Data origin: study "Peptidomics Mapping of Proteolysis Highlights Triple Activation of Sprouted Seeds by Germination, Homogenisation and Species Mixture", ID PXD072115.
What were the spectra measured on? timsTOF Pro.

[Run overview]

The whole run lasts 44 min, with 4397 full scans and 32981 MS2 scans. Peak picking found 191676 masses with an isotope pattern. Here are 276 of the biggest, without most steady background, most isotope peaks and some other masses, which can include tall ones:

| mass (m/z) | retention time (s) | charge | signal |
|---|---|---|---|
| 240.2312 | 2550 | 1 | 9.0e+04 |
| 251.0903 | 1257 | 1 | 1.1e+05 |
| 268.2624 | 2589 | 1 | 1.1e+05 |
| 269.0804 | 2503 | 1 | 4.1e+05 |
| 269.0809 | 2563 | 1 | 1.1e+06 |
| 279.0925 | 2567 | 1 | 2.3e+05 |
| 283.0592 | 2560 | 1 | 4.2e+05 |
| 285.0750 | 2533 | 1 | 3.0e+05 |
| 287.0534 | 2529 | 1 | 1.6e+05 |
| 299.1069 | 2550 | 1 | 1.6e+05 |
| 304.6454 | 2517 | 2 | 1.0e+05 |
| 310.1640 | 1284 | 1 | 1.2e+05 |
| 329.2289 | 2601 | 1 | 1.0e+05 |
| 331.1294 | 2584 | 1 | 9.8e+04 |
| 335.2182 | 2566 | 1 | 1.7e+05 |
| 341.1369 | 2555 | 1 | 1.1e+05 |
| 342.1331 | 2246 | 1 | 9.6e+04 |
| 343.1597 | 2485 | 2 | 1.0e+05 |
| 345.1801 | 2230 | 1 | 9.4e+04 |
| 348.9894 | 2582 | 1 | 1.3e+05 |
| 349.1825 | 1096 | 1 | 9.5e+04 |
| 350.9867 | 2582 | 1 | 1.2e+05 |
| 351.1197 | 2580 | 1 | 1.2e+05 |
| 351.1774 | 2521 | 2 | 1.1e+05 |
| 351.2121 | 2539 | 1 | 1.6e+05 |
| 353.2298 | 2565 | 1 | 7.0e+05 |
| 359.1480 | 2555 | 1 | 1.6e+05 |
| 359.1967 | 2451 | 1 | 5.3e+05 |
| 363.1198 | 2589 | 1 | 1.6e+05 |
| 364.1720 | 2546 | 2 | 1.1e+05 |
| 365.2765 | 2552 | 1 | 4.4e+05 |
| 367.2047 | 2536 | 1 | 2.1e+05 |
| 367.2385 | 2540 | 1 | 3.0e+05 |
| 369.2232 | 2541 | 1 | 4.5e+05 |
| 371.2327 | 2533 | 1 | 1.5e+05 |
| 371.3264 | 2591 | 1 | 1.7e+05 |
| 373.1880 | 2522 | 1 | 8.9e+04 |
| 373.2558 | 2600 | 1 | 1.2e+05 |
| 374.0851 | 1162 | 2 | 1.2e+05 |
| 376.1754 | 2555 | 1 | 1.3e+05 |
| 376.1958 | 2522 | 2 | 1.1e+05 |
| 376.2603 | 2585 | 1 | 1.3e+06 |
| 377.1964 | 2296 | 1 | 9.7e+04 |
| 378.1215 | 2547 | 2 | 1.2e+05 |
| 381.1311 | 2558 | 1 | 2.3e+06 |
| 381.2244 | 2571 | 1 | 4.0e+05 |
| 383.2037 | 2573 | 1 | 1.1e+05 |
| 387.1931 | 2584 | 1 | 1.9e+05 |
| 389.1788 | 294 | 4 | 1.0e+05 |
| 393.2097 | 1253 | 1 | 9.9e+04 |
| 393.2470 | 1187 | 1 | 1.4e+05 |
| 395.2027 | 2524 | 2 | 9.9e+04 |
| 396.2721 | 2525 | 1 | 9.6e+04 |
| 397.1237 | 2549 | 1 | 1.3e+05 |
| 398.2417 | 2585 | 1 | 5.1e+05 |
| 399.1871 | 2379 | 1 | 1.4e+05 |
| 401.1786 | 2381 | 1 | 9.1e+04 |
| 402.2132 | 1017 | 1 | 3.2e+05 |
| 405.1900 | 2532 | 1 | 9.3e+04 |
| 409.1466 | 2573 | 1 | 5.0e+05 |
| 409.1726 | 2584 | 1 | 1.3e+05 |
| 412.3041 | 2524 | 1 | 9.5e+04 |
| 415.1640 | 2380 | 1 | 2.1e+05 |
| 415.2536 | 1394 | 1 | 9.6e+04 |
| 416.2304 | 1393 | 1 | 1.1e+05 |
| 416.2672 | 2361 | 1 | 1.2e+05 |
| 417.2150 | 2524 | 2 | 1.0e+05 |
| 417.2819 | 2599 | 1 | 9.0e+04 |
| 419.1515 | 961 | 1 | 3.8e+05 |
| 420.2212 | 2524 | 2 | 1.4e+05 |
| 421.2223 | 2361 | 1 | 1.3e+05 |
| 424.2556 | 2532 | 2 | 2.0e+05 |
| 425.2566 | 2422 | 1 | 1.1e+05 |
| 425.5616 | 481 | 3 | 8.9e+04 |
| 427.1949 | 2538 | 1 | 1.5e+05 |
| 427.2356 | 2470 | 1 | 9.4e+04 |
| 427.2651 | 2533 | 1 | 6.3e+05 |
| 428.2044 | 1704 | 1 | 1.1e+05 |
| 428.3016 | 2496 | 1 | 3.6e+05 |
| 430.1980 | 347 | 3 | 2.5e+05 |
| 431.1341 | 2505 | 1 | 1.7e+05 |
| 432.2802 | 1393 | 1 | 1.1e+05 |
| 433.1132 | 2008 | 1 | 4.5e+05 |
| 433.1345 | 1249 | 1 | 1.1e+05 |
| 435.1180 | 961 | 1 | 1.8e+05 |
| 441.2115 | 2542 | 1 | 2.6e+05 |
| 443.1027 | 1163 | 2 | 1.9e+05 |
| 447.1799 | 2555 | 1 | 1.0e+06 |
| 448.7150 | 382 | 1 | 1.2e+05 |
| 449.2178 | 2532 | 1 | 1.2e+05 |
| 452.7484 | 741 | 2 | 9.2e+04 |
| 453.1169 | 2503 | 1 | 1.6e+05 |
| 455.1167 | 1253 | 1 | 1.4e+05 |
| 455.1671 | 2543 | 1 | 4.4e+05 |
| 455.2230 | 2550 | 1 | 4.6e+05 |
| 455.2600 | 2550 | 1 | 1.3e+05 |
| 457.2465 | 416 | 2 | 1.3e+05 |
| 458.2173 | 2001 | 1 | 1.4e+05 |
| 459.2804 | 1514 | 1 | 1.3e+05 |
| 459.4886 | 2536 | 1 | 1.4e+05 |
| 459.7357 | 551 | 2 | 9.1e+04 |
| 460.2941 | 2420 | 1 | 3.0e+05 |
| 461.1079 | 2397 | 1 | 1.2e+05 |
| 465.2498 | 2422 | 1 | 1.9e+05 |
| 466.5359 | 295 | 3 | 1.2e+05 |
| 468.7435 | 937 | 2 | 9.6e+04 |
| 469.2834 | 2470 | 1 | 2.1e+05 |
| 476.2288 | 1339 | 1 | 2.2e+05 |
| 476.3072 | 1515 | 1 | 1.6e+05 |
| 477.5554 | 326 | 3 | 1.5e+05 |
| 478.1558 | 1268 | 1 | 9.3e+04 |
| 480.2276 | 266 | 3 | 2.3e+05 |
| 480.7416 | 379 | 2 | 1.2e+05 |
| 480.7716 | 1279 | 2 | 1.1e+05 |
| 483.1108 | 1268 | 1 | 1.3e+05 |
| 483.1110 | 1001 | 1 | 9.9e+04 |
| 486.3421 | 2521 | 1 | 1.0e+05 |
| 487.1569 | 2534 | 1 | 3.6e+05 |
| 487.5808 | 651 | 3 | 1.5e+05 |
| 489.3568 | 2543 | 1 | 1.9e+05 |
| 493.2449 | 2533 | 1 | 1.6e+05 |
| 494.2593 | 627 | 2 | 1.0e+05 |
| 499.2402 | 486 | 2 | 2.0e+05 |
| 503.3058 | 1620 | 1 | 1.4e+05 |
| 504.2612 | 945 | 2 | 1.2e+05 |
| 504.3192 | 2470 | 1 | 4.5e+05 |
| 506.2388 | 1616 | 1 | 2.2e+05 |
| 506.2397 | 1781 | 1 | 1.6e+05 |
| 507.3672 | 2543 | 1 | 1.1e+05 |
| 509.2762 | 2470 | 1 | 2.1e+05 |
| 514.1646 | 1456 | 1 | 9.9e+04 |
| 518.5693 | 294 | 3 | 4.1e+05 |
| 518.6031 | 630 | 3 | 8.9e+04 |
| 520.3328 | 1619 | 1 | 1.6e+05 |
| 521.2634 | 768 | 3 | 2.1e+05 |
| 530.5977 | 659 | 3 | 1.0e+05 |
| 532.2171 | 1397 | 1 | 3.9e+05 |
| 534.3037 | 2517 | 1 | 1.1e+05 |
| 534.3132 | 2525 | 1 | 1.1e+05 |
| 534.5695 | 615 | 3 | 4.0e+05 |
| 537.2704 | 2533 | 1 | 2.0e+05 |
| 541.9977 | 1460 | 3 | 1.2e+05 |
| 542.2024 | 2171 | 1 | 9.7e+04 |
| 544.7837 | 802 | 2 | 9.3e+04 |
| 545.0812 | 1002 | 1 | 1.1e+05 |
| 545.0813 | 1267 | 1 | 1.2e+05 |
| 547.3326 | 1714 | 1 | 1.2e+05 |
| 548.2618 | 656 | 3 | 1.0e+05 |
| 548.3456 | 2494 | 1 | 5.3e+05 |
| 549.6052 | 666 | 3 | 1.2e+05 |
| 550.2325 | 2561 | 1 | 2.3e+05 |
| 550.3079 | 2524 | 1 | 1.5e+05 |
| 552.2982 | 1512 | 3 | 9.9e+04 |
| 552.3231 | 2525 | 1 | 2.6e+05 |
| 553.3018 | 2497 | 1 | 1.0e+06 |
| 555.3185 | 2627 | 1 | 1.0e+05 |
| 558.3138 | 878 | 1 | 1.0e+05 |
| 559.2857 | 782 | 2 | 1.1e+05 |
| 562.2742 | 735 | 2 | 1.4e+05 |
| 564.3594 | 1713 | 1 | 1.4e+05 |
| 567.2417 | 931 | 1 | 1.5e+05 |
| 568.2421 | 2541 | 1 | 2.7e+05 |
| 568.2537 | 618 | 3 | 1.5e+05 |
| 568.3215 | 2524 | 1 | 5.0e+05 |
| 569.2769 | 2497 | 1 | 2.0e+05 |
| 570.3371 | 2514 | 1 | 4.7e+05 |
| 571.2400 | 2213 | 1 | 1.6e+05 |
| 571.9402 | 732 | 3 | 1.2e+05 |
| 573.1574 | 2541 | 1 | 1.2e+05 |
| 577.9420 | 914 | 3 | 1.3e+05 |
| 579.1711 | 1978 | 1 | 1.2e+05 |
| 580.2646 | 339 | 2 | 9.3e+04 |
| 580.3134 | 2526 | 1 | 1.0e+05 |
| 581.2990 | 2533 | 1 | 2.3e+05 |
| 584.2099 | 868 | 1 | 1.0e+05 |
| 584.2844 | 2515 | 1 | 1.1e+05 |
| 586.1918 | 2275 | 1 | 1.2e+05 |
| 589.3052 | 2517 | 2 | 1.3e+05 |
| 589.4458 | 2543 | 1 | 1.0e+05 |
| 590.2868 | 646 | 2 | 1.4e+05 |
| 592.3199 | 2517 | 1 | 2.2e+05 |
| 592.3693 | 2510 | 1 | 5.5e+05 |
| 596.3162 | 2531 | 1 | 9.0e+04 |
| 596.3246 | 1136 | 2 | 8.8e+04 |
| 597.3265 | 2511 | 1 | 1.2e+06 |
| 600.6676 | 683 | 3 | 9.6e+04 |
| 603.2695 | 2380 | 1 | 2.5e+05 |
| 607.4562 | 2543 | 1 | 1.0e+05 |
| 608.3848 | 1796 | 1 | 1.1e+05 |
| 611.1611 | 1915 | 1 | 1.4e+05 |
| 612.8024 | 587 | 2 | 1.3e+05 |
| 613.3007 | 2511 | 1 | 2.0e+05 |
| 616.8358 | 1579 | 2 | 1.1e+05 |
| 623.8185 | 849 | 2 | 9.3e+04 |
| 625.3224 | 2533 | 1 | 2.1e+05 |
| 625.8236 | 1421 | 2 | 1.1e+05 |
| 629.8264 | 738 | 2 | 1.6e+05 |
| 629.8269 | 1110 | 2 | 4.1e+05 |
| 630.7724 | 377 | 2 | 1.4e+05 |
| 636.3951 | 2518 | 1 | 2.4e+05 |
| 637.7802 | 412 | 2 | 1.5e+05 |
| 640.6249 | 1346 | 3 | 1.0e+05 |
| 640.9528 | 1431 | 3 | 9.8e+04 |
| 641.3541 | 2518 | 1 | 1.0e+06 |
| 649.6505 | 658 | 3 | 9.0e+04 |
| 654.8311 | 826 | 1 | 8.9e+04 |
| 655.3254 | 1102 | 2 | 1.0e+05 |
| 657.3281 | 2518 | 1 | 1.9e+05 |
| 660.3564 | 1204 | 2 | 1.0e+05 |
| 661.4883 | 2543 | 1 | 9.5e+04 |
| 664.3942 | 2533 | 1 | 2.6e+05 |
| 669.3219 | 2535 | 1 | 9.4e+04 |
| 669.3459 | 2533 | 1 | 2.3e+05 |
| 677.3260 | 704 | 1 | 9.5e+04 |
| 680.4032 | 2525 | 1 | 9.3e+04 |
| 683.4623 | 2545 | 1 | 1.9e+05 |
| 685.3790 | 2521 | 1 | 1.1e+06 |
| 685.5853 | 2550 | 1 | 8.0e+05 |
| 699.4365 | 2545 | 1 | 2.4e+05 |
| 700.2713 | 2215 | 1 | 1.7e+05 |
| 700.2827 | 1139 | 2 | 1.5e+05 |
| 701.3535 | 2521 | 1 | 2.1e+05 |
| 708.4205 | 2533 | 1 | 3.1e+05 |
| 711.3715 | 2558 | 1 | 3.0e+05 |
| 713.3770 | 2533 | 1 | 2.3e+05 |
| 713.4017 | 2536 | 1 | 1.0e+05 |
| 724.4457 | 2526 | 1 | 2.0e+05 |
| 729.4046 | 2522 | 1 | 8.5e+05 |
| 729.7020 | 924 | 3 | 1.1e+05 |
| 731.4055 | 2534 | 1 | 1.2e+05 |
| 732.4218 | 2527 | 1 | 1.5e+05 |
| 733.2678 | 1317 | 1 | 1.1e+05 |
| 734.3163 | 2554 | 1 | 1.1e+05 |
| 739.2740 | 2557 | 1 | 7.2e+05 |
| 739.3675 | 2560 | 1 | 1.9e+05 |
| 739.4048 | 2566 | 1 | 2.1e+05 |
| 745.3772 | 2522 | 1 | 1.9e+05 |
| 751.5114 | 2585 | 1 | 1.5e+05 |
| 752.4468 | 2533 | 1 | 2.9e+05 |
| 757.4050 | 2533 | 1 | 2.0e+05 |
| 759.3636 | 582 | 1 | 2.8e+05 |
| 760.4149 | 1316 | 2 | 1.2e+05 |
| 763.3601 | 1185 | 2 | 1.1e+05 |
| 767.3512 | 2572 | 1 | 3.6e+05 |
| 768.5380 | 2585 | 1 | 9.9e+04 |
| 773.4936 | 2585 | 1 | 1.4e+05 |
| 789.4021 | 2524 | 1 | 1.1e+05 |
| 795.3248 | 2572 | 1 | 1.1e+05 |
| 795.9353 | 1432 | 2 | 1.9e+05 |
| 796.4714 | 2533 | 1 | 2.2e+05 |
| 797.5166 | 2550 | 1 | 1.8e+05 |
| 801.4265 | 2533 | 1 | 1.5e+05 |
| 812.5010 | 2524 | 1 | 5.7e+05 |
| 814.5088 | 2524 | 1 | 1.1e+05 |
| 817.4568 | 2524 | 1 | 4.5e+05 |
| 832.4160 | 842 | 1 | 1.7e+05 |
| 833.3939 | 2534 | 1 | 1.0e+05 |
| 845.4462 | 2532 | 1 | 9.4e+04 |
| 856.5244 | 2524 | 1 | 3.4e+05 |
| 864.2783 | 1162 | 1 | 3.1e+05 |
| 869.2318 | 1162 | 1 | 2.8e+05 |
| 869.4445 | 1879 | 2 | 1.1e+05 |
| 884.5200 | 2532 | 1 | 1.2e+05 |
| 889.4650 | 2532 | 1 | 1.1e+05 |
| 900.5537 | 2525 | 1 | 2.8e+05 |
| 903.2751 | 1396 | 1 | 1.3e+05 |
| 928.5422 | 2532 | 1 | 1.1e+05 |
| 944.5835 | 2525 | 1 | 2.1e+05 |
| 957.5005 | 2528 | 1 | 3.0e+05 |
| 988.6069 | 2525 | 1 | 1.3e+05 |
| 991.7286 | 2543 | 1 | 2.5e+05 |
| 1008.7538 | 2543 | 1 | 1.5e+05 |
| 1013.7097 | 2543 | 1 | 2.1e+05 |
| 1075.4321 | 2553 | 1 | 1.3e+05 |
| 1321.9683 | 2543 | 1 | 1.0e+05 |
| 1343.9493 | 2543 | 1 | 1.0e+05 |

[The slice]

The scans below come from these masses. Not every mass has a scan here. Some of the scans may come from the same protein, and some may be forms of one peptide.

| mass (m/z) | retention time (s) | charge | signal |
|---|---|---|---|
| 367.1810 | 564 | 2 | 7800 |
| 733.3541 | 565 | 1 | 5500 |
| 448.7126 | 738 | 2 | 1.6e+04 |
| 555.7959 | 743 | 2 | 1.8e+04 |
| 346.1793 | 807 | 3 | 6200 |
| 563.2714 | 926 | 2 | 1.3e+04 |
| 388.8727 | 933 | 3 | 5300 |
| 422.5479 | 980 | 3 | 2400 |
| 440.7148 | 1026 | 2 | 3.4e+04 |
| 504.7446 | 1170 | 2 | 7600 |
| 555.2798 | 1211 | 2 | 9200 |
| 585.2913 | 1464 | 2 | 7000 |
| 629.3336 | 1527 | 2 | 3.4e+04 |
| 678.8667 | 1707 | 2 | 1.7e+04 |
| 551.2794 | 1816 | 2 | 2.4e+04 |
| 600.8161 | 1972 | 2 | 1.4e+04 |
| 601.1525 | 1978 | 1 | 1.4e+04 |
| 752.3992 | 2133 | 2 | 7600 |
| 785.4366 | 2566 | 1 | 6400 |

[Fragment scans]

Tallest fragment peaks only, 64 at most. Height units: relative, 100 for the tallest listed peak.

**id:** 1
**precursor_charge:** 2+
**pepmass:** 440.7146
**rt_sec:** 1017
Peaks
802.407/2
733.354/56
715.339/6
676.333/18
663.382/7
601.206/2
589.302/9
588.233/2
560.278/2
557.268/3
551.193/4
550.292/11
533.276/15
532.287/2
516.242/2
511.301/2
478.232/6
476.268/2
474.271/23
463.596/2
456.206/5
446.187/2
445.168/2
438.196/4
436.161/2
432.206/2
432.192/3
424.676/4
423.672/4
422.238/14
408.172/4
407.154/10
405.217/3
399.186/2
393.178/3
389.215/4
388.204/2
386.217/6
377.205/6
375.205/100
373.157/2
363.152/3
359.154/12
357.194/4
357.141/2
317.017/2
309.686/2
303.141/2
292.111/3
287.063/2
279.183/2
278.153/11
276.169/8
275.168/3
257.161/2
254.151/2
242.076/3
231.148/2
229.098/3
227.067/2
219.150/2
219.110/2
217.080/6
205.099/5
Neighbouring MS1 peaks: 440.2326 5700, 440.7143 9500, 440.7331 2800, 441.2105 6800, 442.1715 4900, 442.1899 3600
Best match: FGSDVPMK
Reliability: confident
Alternatives: none
Source protein: NADPH-dependent aldehyde reductase 1, chloroplastic-like (LOC101506833, A0A1S2XVM2)
Peak labels:
b2: 205.099
y2: 278.153
y3-H2O: 357.194
int(GSDV): 359.154
y3: 375.205
int(SDVP): 399.186
b4: 407.154
prec-NH3^2: 432.206
y4: 474.271
y5: 589.302
y6: 676.333
y7-H2O: 715.339
y7: 733.354

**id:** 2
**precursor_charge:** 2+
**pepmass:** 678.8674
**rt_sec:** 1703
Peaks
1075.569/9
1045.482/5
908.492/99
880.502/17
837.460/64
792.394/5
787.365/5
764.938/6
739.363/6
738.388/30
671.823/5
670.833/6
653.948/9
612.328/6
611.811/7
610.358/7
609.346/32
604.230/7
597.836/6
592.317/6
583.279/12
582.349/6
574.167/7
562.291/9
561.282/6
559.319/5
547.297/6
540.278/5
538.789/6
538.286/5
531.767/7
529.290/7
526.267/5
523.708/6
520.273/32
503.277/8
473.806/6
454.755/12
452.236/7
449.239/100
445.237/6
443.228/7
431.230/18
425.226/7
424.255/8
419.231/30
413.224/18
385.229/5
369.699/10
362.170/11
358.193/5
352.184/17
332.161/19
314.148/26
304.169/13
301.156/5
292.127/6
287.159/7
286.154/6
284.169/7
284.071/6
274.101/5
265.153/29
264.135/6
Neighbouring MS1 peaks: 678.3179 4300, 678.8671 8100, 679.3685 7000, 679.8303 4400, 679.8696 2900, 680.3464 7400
Best match: RAGQPVEVAPSFV
Reliability: confident
Alternatives: none
Source protein: NADPH-dependent aldehyde reductase 1, chloroplastic-like (LOC101506833, A0A1S2XVM2)
Peak labels:
y2: 265.153
int(PSF-H2O): 314.148
int(PSF): 332.161
y3: 352.184
b7^2: 369.699
a4: 385.229
b4: 413.224
b8^2: 419.231
y4-H2O: 431.230
y4: 449.239
b9^2: 454.755
b10^2: 503.277
y5: 520.273
b11-NH3^2: 538.286
b11-NH3^2 iso1: 538.789
b6-NH3: 592.317
b6: 609.346
b12-NH3^2: 611.811
b7: 738.388
b8: 837.460
a9: 880.502
b9: 908.492

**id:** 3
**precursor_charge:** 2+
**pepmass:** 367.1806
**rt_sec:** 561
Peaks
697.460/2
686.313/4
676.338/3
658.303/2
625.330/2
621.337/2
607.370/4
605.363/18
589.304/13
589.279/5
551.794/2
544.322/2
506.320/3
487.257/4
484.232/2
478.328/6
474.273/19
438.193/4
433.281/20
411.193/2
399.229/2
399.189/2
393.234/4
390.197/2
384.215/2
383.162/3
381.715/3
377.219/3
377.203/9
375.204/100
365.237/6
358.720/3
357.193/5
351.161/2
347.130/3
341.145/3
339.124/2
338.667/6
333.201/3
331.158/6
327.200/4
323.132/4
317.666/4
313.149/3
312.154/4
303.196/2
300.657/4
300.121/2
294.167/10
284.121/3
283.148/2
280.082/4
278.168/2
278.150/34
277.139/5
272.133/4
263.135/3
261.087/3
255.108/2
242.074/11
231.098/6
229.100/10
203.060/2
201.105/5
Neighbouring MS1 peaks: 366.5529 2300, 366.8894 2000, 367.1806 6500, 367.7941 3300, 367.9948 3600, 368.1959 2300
Against scan 1, this peptide measures about 147.07 Da lighter. Shared peaks include scan 1's y2, y3, y4, y5 and y6.
Best match: GSDVPMK
Reliability: confident
Alternatives: none
Source protein: NADPH-dependent aldehyde reductase 1, chloroplastic-like (LOC101506833, A0A1S2XVM2)
Peak labels:
int(PM-CO): 201.105
int(PM): 229.100
b3-H2O: 242.074
y2: 278.150
int(DVP): 312.154
y6^2: 338.667
b4-H2O: 341.145
y3-H2O: 357.193
y3: 375.204
int(SDVP): 399.189
b5-H2O: 438.193
y4: 474.273
y5: 589.304
y6: 676.338

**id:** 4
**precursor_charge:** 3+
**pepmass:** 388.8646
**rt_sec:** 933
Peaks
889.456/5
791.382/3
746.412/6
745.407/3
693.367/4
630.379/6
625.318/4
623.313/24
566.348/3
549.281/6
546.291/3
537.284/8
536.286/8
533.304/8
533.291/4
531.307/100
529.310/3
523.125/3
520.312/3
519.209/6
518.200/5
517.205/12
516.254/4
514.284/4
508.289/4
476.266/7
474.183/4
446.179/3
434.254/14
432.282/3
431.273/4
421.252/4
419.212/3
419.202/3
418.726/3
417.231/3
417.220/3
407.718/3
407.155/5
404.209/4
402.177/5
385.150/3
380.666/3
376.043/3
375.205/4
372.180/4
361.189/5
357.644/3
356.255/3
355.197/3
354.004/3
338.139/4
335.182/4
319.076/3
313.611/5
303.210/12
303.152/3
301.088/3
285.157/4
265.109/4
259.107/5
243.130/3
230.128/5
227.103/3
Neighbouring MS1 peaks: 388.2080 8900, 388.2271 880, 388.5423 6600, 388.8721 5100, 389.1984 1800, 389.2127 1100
Best match: QFGSDVPMKR
Reliability: confident
Alternatives: none
Source protein: NADPH-dependent aldehyde reductase 1, chloroplastic-like (LOC101506833, A0A1S2XVM2)
Peak labels:
b2-NH3: 259.107
y2: 303.210
b4-H2O: 402.177
int(FGSD): 407.155
y7-H2O^2: 407.718
y3-NH3: 417.231
y3: 434.254
y4-NH3: 514.284
b5-H2O: 517.205
y4: 531.307
y5: 630.379
y6: 745.407
y8: 889.456

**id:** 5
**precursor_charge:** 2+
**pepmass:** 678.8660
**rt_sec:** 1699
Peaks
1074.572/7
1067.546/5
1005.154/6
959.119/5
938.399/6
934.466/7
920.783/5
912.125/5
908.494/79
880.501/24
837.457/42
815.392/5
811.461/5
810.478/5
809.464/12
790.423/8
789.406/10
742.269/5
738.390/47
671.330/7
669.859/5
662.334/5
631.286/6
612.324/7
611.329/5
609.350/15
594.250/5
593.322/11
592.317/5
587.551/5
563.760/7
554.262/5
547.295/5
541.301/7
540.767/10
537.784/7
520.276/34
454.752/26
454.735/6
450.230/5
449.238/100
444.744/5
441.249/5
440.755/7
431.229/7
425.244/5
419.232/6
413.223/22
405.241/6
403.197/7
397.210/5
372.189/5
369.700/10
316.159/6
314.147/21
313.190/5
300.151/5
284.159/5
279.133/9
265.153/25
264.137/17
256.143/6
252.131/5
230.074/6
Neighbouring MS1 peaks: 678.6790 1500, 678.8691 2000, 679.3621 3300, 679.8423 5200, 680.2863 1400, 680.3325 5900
Same precursor as scan 2 and at about the same time. The peaks in common include scan 2's b7^2, b8, b8^2, b9, b9^2, y2, y4 and y5.
Best match: RAGQPVEVAPSFV
Reliability: confident
Alternatives: none
Source protein: NADPH-dependent aldehyde reductase 1, chloroplastic-like (LOC101506833, A0A1S2XVM2)
Peak labels:
y2: 265.153
b7^2: 369.700
int(EVAP): 397.210
int(APSF): 403.197
b4: 413.223
b8^2: 419.232
y4-H2O: 431.229
y4: 449.238
b9^2: 454.752
y5: 520.276
b11-H2O^2: 537.784
b6-NH3: 592.317
b6: 609.350
b12-H2O^2: 611.329
prec-H2O^2: 669.859
b7: 738.390
a8: 809.464
b8: 837.457
a9: 880.501
b9: 908.494
b11-H2O: 1074.572

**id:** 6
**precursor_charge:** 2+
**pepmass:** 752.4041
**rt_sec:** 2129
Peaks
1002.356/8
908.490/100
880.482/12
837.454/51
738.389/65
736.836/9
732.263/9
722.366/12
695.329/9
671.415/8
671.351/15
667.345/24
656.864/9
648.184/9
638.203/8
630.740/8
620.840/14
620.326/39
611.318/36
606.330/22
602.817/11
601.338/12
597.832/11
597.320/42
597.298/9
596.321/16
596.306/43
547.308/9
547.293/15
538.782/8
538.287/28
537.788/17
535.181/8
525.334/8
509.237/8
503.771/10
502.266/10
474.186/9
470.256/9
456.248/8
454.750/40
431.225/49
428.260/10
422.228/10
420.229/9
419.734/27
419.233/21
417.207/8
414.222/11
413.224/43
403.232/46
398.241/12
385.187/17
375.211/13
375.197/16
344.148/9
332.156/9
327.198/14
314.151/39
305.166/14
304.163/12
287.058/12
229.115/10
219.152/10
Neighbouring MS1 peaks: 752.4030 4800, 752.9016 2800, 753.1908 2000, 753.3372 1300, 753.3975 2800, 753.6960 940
Against scan 2, the neutral mass is about 147.07 Da heavier. Recurring here: that scan's b4, b7, b8, b8^2, b9 and b9^2. Shifted by that mass: scan 2's y4 to 596.306 (y5 here), y5 to 667.345 (y6 here).
Best match: RAGQPVEVAPSFVF
Reliability: fairly confident
Alternatives: none
Source protein: NADPH-dependent aldehyde reductase 1, chloroplastic-like (LOC101506833, A0A1S2XVM2)
Peak labels:
b4: 413.224
b8^2: 419.233
int(PSFV): 431.225
b9^2: 454.750
b11-H2O^2: 537.788
y5: 596.306
b12-H2O^2: 611.318
b12^2: 620.326
y6: 667.345
b7: 738.389
b8: 837.454
b9: 908.490

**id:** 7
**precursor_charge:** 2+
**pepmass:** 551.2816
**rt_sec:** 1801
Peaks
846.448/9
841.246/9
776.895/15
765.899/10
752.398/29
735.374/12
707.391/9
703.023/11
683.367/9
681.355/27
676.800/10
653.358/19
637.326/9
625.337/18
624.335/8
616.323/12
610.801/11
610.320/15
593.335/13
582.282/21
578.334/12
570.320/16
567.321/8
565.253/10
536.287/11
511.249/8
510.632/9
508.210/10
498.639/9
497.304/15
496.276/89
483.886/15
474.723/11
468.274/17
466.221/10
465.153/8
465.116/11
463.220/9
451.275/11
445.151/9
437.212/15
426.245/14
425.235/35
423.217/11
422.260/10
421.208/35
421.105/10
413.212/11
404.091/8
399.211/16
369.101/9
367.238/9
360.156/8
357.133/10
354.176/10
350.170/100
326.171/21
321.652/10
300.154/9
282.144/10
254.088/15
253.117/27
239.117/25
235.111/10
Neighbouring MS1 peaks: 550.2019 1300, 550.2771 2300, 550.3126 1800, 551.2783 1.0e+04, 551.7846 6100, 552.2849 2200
Best match: AGQPVEVAPSF
Reliability: confident
Alternatives: none
Source protein: NADPH-dependent aldehyde reductase 1, chloroplastic-like (LOC101506833, A0A1S2XVM2)
Peak labels:
y2-H2O: 235.111
b3-H2O: 239.117
y2: 253.117
int(EVA-H2O): 282.144
int(EVA): 300.154
int(PVE): 326.171
y3: 350.170
b4: 354.176
y4: 421.208
int(PVEV): 425.235
int(PVEVA): 496.276
b6: 582.282
a7: 653.358
b7: 681.355
b8: 752.398

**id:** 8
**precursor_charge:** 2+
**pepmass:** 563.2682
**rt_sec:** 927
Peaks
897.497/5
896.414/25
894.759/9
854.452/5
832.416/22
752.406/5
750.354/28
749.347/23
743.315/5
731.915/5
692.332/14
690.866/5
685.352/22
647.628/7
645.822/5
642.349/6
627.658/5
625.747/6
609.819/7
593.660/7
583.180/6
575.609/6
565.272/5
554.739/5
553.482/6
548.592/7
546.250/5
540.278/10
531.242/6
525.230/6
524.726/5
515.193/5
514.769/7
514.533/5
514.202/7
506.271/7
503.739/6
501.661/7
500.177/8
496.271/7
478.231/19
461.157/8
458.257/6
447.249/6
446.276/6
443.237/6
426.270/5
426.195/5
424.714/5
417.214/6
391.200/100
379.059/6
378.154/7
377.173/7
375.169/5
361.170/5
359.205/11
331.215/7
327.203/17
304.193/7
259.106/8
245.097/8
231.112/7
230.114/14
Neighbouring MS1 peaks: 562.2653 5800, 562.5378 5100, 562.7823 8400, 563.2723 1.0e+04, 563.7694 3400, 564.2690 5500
Best match: TQFGSDVPM[Oxidation]K
Reliability: fairly confident
Alternatives: none
Source protein: NADPH-dependent aldehyde reductase 1, chloroplastic-like (LOC101506833, A0A1S2XVM2)
Peak labels:
b2: 230.114
y3-CH4SO: 327.203
y3: 391.200
y4-CH4SO: 426.270
y9-H2O^2: 503.739
y7-CH4SO: 685.352
y6: 692.332
y7: 749.347
y8-CH4SO: 832.416
y8: 896.414

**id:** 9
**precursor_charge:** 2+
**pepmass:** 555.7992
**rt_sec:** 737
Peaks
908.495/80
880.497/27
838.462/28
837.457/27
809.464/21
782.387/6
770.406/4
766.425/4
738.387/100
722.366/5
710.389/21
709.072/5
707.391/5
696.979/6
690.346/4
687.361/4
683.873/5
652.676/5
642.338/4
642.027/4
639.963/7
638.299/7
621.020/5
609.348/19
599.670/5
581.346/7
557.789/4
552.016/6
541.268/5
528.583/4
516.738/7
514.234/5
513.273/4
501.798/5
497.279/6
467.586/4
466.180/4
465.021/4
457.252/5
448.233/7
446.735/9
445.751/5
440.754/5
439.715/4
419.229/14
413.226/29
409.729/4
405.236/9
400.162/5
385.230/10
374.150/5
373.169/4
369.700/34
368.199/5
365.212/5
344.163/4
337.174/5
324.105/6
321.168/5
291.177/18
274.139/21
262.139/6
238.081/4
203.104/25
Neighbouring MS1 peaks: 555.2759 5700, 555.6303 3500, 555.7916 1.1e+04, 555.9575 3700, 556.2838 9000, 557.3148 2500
Compared with scan 5, the neutral mass is about 246.13 Da lighter. Recurring here: scan 5's b4, b6, b7, b7^2, b8, b8^2 and b9. Shifted by that mass: scan 5's y4 to 203.104 (y2 here), y5 to 274.139 (y3 here).
Best match: RAGQPVEVAPS
Reliability: confident
Alternatives: none
Source protein: NADPH-dependent aldehyde reductase 1, chloroplastic-like (LOC101506833, A0A1S2XVM2)
Peak labels:
y2: 203.104
y3: 274.139
b7^2: 369.700
a4: 385.230
b4: 413.226
b8^2: 419.229
b9-H2O^2: 445.751
b6: 609.348
b7: 738.387
a8: 809.464
b8: 837.457
b8 iso1: 838.462
a9: 880.497
b9: 908.495

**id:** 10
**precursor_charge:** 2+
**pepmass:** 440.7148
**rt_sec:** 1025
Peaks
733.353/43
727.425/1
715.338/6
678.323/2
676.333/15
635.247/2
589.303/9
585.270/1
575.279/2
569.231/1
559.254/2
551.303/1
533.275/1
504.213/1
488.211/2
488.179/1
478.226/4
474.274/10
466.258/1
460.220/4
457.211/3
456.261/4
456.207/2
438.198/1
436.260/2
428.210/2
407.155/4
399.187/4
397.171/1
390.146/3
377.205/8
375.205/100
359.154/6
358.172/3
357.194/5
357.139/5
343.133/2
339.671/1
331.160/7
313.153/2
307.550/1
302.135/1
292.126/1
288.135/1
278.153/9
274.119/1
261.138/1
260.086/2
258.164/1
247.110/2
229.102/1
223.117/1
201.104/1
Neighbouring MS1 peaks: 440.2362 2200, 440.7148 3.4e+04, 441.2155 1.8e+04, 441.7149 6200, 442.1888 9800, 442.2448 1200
Same precursor as scan 1 and at about the same time. Recurring here: that scan's b4, y2, y3, y4, y5, y6 and y7.
Best match: FGSDVPMK
Reliability: confident
Alternatives: none
Source protein: NADPH-dependent aldehyde reductase 1, chloroplastic-like (LOC101506833, A0A1S2XVM2)
Peak labels:
int(PM-CO): 201.104
int(PM): 229.102
int(GSD): 260.086
b3-H2O: 274.119
y2: 278.153
b3: 292.126
int(SDV): 302.135
y3-H2O: 357.194
y7-H2O^2: 358.172
int(GSDV): 359.154
y3: 375.205
int(SDVP): 399.187
b4: 407.155
y4-H2O: 456.261
y4: 474.274
b5-H2O: 488.211
b6-H2O: 585.270
y5: 589.303
y6: 676.333
y7-H2O: 715.338
y7: 733.353

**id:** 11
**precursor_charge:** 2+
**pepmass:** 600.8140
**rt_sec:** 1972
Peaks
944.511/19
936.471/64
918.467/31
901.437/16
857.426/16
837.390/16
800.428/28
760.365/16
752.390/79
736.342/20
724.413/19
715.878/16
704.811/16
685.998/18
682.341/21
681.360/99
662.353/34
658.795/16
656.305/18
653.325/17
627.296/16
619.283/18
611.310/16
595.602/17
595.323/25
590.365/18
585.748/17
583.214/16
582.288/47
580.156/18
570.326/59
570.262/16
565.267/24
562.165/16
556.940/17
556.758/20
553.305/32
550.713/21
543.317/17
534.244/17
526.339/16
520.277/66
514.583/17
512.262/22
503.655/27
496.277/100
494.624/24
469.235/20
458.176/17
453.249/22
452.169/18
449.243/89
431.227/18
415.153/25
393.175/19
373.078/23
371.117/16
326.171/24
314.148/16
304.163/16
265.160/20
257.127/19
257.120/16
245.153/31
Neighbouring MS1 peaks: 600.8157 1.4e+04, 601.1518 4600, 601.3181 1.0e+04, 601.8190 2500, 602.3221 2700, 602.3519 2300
Against scan 7, the neutral mass is about 99.06 Da heavier. The peaks in common include scan 7's b6, b7 and b8. Moved by the same mass: scan 7's b4 to 453.249 (b5 here), y3 to 449.243 (y4 here), y4 to 520.277 (y5 here).
Best match: AGQPVEVAPSFV
Reliability: confident
Alternatives: none
Source protein: NADPH-dependent aldehyde reductase 1, chloroplastic-like (LOC101506833, A0A1S2XVM2)
Peak labels:
b3: 257.127
y2: 265.160
int(PVE): 326.171
y4-H2O: 431.227
y4: 449.243
b5: 453.249
int(PVEVA): 496.277
y5: 520.277
b6-NH3: 565.267
b6: 582.288
b7: 681.360
b8: 752.390
b10-H2O: 918.467
b10: 936.471
y9: 944.511

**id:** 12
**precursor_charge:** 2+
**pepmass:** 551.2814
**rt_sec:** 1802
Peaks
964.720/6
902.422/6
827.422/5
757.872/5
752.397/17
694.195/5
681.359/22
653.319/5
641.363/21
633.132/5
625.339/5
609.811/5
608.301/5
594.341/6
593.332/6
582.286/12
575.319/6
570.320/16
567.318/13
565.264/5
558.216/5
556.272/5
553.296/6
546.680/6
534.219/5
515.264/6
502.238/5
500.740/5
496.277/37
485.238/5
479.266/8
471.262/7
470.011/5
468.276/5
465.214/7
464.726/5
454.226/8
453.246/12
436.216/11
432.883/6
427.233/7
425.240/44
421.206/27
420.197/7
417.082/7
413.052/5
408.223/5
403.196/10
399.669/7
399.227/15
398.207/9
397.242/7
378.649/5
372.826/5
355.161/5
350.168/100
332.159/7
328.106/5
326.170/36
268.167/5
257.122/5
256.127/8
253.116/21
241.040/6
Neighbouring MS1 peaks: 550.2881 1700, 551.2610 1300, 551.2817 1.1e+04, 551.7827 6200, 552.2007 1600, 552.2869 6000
The same precursor as scan 7 and at about the same time. The peaks in common include scan 7's b6, b7, b8, y2, y3 and y4.
Best match: AGQPVEVAPSF
Reliability: confident
Alternatives: none
Source protein: NADPH-dependent aldehyde reductase 1, chloroplastic-like (LOC101506833, A0A1S2XVM2)
Peak labels:
y2: 253.116
int(APS): 256.127
b3: 257.122
int(VAP): 268.167
int(PVE): 326.170
y3-H2O: 332.159
y3: 350.168
y4-H2O: 403.196
y4: 421.206
int(PVEV): 425.240
b5-NH3: 436.216
b5: 453.246
int(QPVE): 454.226
int(PVEVA): 496.277
b6-NH3: 565.264
b6: 582.286
b7: 681.359
b8: 752.397
y8-H2O: 827.422

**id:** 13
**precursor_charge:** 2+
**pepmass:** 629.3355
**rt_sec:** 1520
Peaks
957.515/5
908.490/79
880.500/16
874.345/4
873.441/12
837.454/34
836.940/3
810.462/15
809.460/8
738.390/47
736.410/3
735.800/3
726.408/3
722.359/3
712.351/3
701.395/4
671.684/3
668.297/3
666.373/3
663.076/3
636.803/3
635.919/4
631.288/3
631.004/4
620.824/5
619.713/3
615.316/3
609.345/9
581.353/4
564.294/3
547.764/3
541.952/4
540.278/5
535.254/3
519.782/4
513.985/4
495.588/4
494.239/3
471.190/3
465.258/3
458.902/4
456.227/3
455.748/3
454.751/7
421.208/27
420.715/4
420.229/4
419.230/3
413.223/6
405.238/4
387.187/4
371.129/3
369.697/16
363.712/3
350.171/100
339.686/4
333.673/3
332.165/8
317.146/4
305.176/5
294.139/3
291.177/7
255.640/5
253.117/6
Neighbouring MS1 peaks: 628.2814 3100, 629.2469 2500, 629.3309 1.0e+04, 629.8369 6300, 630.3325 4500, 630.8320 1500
Against scan 5, the neutral mass is about 99.06 Da lighter. The peaks in common include that scan's b4, b6, b7, b7^2, b8, b8^2, b9 and b9^2. Shifted by that mass: that scan's y4 to 350.171 (y3 here), y5 to 421.208 (y4 here).
Best match: RAGQPVEVAPSF
Reliability: confident
Alternatives: none
Source protein: NADPH-dependent aldehyde reductase 1, chloroplastic-like (LOC101506833, A0A1S2XVM2)
Peak labels:
y2: 253.117
b6^2: 305.176
y3: 350.171
b7^2: 369.697
b4: 413.223
b8^2: 419.230
y4: 421.208
b9^2: 454.751
a6: 581.353
b6: 609.345
prec-NH3^2: 620.824
b7: 738.390
a8: 809.460
b8: 837.454
a9: 880.500
b9: 908.490

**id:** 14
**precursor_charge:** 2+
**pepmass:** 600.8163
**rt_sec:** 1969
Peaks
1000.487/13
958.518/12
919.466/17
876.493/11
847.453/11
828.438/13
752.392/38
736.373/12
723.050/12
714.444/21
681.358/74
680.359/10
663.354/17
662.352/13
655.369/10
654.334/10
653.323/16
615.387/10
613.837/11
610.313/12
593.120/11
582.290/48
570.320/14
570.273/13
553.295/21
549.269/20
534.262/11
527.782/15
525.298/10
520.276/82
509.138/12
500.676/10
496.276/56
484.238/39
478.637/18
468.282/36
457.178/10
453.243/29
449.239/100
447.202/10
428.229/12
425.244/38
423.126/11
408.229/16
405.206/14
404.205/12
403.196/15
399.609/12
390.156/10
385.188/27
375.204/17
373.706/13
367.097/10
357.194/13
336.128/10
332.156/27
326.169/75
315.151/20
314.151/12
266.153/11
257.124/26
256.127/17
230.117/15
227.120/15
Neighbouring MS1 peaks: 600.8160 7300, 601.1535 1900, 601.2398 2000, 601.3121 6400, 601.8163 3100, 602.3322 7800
The same precursor as scan 11 and at about the same time. Recurring here: that scan's b3, b5, b6, b7, b8, y4 and y5.
Best match: AGQPVEVAPSFV
Reliability: confident
Alternatives: none
Source protein: NADPH-dependent aldehyde reductase 1, chloroplastic-like (LOC101506833, A0A1S2XVM2)
Peak labels:
int(APS): 256.127
b3: 257.124
int(PVE): 326.169
int(APSF): 403.196
y4: 449.239
b5: 453.243
int(PVEVA): 496.276
y5: 520.276
b6: 582.290
b7-H2O: 663.354
b7: 681.358
b8: 752.392
y8: 847.453

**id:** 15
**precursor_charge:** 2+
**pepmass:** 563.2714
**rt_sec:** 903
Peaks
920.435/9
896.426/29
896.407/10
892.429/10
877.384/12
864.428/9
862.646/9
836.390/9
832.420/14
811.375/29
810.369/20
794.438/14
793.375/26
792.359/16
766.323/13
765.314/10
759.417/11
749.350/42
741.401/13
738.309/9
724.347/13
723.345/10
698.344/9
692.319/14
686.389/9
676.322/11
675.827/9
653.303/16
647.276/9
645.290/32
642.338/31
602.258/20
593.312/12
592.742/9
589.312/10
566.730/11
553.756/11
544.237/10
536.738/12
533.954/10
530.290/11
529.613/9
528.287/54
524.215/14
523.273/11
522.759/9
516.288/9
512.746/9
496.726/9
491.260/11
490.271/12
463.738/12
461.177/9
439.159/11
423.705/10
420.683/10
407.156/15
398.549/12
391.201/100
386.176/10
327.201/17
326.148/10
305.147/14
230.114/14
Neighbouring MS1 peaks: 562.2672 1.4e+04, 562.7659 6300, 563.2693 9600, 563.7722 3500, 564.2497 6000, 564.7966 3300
Same precursor as scan 8 and at about the same time. The peaks in common include that scan's b2, y3, y6, y7 and y8.
Best match: TQFGSDVPM[Oxidation]K
Reliability: fairly confident
Alternatives: none
Source protein: NADPH-dependent aldehyde reductase 1, chloroplastic-like (LOC101506833, A0A1S2XVM2)
Peak labels:
b2: 230.114
y3-CH4SO: 327.201
y3: 391.201
int(FGSD): 407.156
y4: 490.271
y9^2: 512.746
y6: 692.319
y7: 749.350
y8-CH4SO: 832.420
y8: 896.426

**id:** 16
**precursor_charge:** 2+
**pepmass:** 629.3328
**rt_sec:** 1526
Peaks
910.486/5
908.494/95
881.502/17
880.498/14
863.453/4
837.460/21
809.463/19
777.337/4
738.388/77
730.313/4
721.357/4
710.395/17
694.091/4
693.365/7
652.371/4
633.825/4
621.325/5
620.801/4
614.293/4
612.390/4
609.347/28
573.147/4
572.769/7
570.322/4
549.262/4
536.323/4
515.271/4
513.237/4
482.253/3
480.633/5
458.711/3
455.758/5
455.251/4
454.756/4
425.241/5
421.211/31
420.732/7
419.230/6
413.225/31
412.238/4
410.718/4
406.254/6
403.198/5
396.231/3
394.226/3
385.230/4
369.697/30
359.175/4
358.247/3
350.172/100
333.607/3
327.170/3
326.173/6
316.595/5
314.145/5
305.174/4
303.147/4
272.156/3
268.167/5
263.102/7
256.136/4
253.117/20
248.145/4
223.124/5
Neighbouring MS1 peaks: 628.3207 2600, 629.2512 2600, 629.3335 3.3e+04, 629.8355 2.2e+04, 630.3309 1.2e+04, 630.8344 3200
Same precursor as scan 13 and at about the same time. Recurring here: scan 13's b7^2, b8, b8^2, b9, b9^2, y2, y3 and y4.
Best match: RAGQPVEVAPSF
Reliability: confident
Alternatives: none
Source protein: NADPH-dependent aldehyde reductase 1, chloroplastic-like (LOC101506833, A0A1S2XVM2)
Peak labels:
y2: 253.117
int(VAP): 268.167
b6^2: 305.174
int(PVE): 326.173
y3: 350.172
b7^2: 369.697
a4: 385.230
y4-H2O: 403.198
b8-NH3^2: 410.718
b4: 413.225
b8^2: 419.230
y4: 421.211
int(PVEV): 425.241
b9^2: 454.756
b6: 609.347
a7: 710.395
b7-NH3: 721.357
b7: 738.388
a8: 809.463
b8: 837.460
a9: 880.498
b9: 908.494

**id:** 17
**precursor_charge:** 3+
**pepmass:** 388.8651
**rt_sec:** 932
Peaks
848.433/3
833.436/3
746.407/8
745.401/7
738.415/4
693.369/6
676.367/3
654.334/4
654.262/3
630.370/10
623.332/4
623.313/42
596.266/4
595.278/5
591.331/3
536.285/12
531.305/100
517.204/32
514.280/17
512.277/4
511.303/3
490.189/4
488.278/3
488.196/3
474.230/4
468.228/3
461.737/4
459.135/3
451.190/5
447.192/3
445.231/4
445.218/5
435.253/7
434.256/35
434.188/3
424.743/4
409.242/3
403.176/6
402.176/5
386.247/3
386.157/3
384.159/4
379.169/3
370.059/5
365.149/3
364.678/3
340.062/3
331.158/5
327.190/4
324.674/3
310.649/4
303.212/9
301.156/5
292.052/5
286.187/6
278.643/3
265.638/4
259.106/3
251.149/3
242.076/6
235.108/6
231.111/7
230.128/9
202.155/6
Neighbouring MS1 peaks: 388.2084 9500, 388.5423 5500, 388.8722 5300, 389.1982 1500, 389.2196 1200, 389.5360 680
The same precursor as scan 4 and at about the same time. Recurring here: that scan's y2, y3, y4, y5 and y6.
Best match: QFGSDVPMKR
Reliability: confident
Alternatives: none
Source protein: NADPH-dependent aldehyde reductase 1, chloroplastic-like (LOC101506833, A0A1S2XVM2)
Peak labels:
b2-NH3: 259.106
y2-NH3: 286.187
y2: 303.212
b4-H2O: 402.176
y3: 434.256
y8^2: 445.231
y4-NH3: 514.280
b5-H2O: 517.204
y4: 531.305
y5: 630.370
y6: 745.401

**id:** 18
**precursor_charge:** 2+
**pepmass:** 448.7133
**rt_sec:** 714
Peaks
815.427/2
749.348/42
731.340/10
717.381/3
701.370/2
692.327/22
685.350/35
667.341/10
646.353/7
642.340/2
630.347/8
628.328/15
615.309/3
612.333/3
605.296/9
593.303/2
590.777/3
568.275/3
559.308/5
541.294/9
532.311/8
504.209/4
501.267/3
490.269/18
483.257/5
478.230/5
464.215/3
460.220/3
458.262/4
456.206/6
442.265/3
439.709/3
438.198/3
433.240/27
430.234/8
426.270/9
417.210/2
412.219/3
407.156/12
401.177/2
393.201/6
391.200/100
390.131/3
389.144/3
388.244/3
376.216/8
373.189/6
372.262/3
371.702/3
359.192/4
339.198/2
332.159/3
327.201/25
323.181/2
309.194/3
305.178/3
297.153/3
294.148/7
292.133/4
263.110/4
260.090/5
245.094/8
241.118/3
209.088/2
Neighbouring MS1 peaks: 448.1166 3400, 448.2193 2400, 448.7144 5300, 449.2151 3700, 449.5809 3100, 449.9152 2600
Against scan 10, the neutral mass is about 16.00 Da heavier. Recurring here: scan 10's b4. Moved by the same mass: that scan's y2 to 294.148, y3 to 391.200, y4 to 490.269, y5 to 605.296, y6 to 692.327.
Best match: FGSDVPM[Oxidation]K
Reliability: confident
Alternatives: none
Source protein: NADPH-dependent aldehyde reductase 1, chloroplastic-like (LOC101506833, A0A1S2XVM2)
Peak labels:
int(PM[Oxidation]): 245.094
int(GSD): 260.090
y2: 294.148
y3-CH4SO: 327.201
y3-H2O: 373.189
b4-H2O: 389.144
y3: 391.200
b4: 407.156
y4-CH4SO: 426.270
prec-H2O^2: 439.709
y4: 490.269
y5-CH4SO: 541.294
y5: 605.296
y6-CH4SO: 628.328
y7-CH4SO: 685.350
y6: 692.327
y7-H2O: 731.340
y7: 749.348

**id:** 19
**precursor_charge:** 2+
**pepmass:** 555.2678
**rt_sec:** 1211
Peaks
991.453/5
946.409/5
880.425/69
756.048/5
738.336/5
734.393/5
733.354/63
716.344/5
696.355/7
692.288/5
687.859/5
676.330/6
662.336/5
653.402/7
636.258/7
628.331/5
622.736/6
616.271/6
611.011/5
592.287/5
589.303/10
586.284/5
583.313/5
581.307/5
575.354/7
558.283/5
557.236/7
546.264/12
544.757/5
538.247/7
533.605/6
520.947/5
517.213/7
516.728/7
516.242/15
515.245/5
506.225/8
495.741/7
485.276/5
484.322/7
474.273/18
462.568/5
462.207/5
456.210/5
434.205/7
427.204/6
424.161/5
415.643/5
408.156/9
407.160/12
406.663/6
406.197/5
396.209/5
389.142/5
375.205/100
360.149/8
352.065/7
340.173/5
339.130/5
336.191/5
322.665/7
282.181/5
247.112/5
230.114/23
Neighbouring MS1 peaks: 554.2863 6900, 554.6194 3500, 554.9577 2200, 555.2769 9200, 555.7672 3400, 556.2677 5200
Against scan 8, the neutral mass is about 16.00 Da lighter. Recurring here: that scan's b2. Shifted by that mass: scan 8's y3 to 375.205, y6 to 676.330, y7 to 733.354, y8 to 880.425.
Best match: TQFGSDVPMK
Reliability: confident
Alternatives: none
Source protein: NADPH-dependent aldehyde reductase 1, chloroplastic-like (LOC101506833, A0A1S2XVM2)
Peak labels:
b2: 230.114
b3-NH3: 360.149
y3: 375.205
b4: 434.205
y4: 474.273
y9-H2O^2: 495.741
prec-H2O^2: 546.264
y5: 589.303
b6: 636.258
y6: 676.330
y7: 733.354
y8: 880.425
b9-NH3: 946.409
y9-NH3: 991.453

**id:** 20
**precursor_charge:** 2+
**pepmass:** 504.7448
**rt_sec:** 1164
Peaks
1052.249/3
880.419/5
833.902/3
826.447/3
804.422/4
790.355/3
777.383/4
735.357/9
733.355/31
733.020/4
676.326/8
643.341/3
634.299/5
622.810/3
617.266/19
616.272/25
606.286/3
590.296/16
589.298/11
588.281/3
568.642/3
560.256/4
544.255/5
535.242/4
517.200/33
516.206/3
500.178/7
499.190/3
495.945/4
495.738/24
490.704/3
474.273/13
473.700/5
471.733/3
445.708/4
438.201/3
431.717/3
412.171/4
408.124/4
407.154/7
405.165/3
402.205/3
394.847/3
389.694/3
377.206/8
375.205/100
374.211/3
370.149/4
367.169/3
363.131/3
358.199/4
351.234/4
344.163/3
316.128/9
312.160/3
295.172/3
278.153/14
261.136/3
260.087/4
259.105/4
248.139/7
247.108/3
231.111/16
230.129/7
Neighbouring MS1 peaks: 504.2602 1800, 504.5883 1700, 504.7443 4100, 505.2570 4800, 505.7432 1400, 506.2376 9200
Compared with scan 19, this peptide measures about 101.05 Da lighter. Shared peaks include that scan's y3, y4, y5, y6, y7 and y8.
Best match: QFGSDVPMK
Reliability: confident
Alternatives: none
Source protein: NADPH-dependent aldehyde reductase 1, chloroplastic-like (LOC101506833, A0A1S2XVM2)
Peak labels:
a2: 248.139
b2-NH3: 259.105
int(GSD): 260.087
y2: 278.153
b3-NH3: 316.128
y3: 375.205
int(FGSD): 407.154
y4: 474.273
prec-H2O^2: 495.738
b5-H2O: 517.200
y5: 589.298
b6-H2O: 616.272
y6: 676.326
y7: 733.355
y8: 880.419

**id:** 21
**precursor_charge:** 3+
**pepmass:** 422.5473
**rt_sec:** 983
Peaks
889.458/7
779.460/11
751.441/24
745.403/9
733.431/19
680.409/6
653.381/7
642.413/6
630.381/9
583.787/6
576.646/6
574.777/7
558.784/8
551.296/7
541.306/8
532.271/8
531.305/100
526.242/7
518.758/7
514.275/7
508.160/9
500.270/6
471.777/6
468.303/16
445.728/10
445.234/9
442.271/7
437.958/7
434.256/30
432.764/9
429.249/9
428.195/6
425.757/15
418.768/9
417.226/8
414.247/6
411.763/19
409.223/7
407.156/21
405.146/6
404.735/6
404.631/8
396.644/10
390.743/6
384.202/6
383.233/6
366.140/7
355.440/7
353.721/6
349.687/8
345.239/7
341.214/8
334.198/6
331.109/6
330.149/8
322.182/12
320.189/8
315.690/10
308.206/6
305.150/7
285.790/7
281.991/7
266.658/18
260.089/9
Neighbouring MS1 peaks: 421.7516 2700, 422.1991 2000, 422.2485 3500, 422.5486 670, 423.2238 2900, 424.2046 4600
Against scan 17, the neutral mass is about 101.05 Da heavier. The peaks in common include scan 17's y3, y4, y5, y6 and y8^2.
Best match: TQFGSDVPMKR
Reliability: confident
Alternatives: none
Source protein: NADPH-dependent aldehyde reductase 1, chloroplastic-like (LOC101506833, A0A1S2XVM2)
Peak labels:
int(GSD): 260.089
y5^2: 315.690
int(FGSD): 407.156
y3-NH3: 417.226
y3: 434.256
y8^2: 445.234
y4-NH3: 514.275
y9^2: 518.758
y4: 531.305
y5: 630.381
y6: 745.403
y8: 889.458

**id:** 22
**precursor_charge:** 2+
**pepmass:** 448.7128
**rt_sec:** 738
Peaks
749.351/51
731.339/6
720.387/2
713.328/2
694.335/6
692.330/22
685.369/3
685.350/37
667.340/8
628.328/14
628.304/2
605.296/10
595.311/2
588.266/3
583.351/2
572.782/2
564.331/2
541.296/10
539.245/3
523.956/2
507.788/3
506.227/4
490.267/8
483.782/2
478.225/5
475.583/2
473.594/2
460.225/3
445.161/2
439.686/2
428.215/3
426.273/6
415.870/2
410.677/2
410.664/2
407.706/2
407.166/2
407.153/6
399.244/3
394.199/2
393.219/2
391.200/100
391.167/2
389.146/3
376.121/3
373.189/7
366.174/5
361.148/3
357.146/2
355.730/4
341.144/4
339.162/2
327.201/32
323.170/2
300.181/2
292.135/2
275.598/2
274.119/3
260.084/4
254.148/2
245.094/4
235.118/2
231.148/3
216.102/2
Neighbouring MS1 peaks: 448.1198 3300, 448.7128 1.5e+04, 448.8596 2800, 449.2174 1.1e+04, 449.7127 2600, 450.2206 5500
Same precursor as scan 18 and at about the same time. Recurring here: that scan's b4, y3, y4, y5, y6 and y7.
Best match: FGSDVPM[Oxidation]K
Reliability: confident
Alternatives: none
Source protein: NADPH-dependent aldehyde reductase 1, chloroplastic-like (LOC101506833, A0A1S2XVM2)
Peak labels:
int(PM[Oxidation]): 245.094
b3-H2O: 274.119
b3: 292.135
y3-CH4SO: 327.201
y7-H2O^2: 366.174
y3-H2O: 373.189
b4-H2O: 389.146
y3: 391.200
b4: 407.153
y4-CH4SO: 426.273
y4: 490.267
b5: 506.227
y5-CH4SO: 541.296
y5-NH3: 588.266
y5: 605.296
y6-CH4SO: 628.328
y7-CH4SO: 685.350
y6: 692.330
y7-H2O: 731.339
y7: 749.351

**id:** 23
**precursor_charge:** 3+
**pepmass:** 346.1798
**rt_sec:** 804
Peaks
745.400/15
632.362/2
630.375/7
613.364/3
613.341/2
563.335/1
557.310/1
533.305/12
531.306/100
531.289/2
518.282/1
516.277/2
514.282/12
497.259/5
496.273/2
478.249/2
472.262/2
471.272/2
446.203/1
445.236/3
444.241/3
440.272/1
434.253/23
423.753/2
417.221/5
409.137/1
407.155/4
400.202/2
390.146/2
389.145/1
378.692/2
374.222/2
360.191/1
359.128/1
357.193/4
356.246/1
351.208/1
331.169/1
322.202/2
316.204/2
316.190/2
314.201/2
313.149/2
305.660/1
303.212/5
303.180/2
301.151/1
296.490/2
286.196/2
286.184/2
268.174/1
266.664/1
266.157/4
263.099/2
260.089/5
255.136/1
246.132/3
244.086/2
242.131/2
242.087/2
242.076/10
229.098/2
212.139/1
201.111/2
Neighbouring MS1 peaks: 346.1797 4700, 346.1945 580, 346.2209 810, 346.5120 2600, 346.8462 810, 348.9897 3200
Compared with scan 4, this peptide measures about 128.05 Da lighter. Recurring here: that scan's y2, y3, y4, y5 and y6.
Best match: FGSDVPMKR
Reliability: confident
Alternatives: none
Source protein: NADPH-dependent aldehyde reductase 1, chloroplastic-like (LOC101506833, A0A1S2XVM2)
Peak labels:
int(PM): 229.098
int(GSD-H2O): 242.076
int(GSD): 260.089
y4^2: 266.157
y2-NH3: 286.184
y2: 303.212
int(PMK): 357.193
b4-H2O: 389.145
b4: 407.155
y3: 434.253
y4-NH3: 514.282
y4: 531.306
y5: 630.375
y6: 745.400

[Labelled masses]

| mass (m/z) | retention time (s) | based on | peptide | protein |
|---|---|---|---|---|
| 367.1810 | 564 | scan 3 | GSDVPMK | NADPH-dependent aldehyde reductase 1, chloroplastic-like (A0A1S2XVM2) |
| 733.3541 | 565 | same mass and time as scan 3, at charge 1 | GSDVPMK | NADPH-dependent aldehyde reductase 1, chloroplastic-like (A0A1S2XVM2) |
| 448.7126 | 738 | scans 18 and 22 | FGSDVPM[Oxidation]K | NADPH-dependent aldehyde reductase 1, chloroplastic-like (A0A1S2XVM2) |
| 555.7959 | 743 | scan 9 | RAGQPVEVAPS | NADPH-dependent aldehyde reductase 1, chloroplastic-like (A0A1S2XVM2) |
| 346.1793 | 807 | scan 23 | FGSDVPMKR | NADPH-dependent aldehyde reductase 1, chloroplastic-like (A0A1S2XVM2) |
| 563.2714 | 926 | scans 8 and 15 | TQFGSDVPM[Oxidation]K | NADPH-dependent aldehyde reductase 1, chloroplastic-like (A0A1S2XVM2) |
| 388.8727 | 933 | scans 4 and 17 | QFGSDVPMKR | NADPH-dependent aldehyde reductase 1, chloroplastic-like (A0A1S2XVM2) |
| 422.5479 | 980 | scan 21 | TQFGSDVPMKR | NADPH-dependent aldehyde reductase 1, chloroplastic-like (A0A1S2XVM2) |
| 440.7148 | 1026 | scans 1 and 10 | FGSDVPMK | NADPH-dependent aldehyde reductase 1, chloroplastic-like (A0A1S2XVM2) |
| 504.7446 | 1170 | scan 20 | QFGSDVPMK | NADPH-dependent aldehyde reductase 1, chloroplastic-like (A0A1S2XVM2) |
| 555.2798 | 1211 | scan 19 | TQFGSDVPMK | NADPH-dependent aldehyde reductase 1, chloroplastic-like (A0A1S2XVM2) |
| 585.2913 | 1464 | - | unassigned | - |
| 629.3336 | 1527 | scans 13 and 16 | RAGQPVEVAPSF | NADPH-dependent aldehyde reductase 1, chloroplastic-like (A0A1S2XVM2) |
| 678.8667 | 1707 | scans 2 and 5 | RAGQPVEVAPSFV | NADPH-dependent aldehyde reductase 1, chloroplastic-like (A0A1S2XVM2) |
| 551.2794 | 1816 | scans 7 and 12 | AGQPVEVAPSF | NADPH-dependent aldehyde reductase 1, chloroplastic-like (A0A1S2XVM2) |
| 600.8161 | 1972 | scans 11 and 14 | AGQPVEVAPSFV | NADPH-dependent aldehyde reductase 1, chloroplastic-like (A0A1S2XVM2) |
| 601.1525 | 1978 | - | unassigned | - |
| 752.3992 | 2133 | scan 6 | RAGQPVEVAPSFVF | NADPH-dependent aldehyde reductase 1, chloroplastic-like (A0A1S2XVM2) |
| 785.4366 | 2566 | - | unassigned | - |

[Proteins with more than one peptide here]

- Scans 1, 2, 3, 4, 5, 6, 7, 8, 9, 10, 11, 12, 13, 14, 15, 16, 17, 18, 19, 20, 21, 22 and 23: 13 peptides of NADPH-dependent aldehyde reductase 1, chloroplastic-like (LOC101506833, A0A1S2XVM2). These scans cover residues 276-299 of its 324 residues.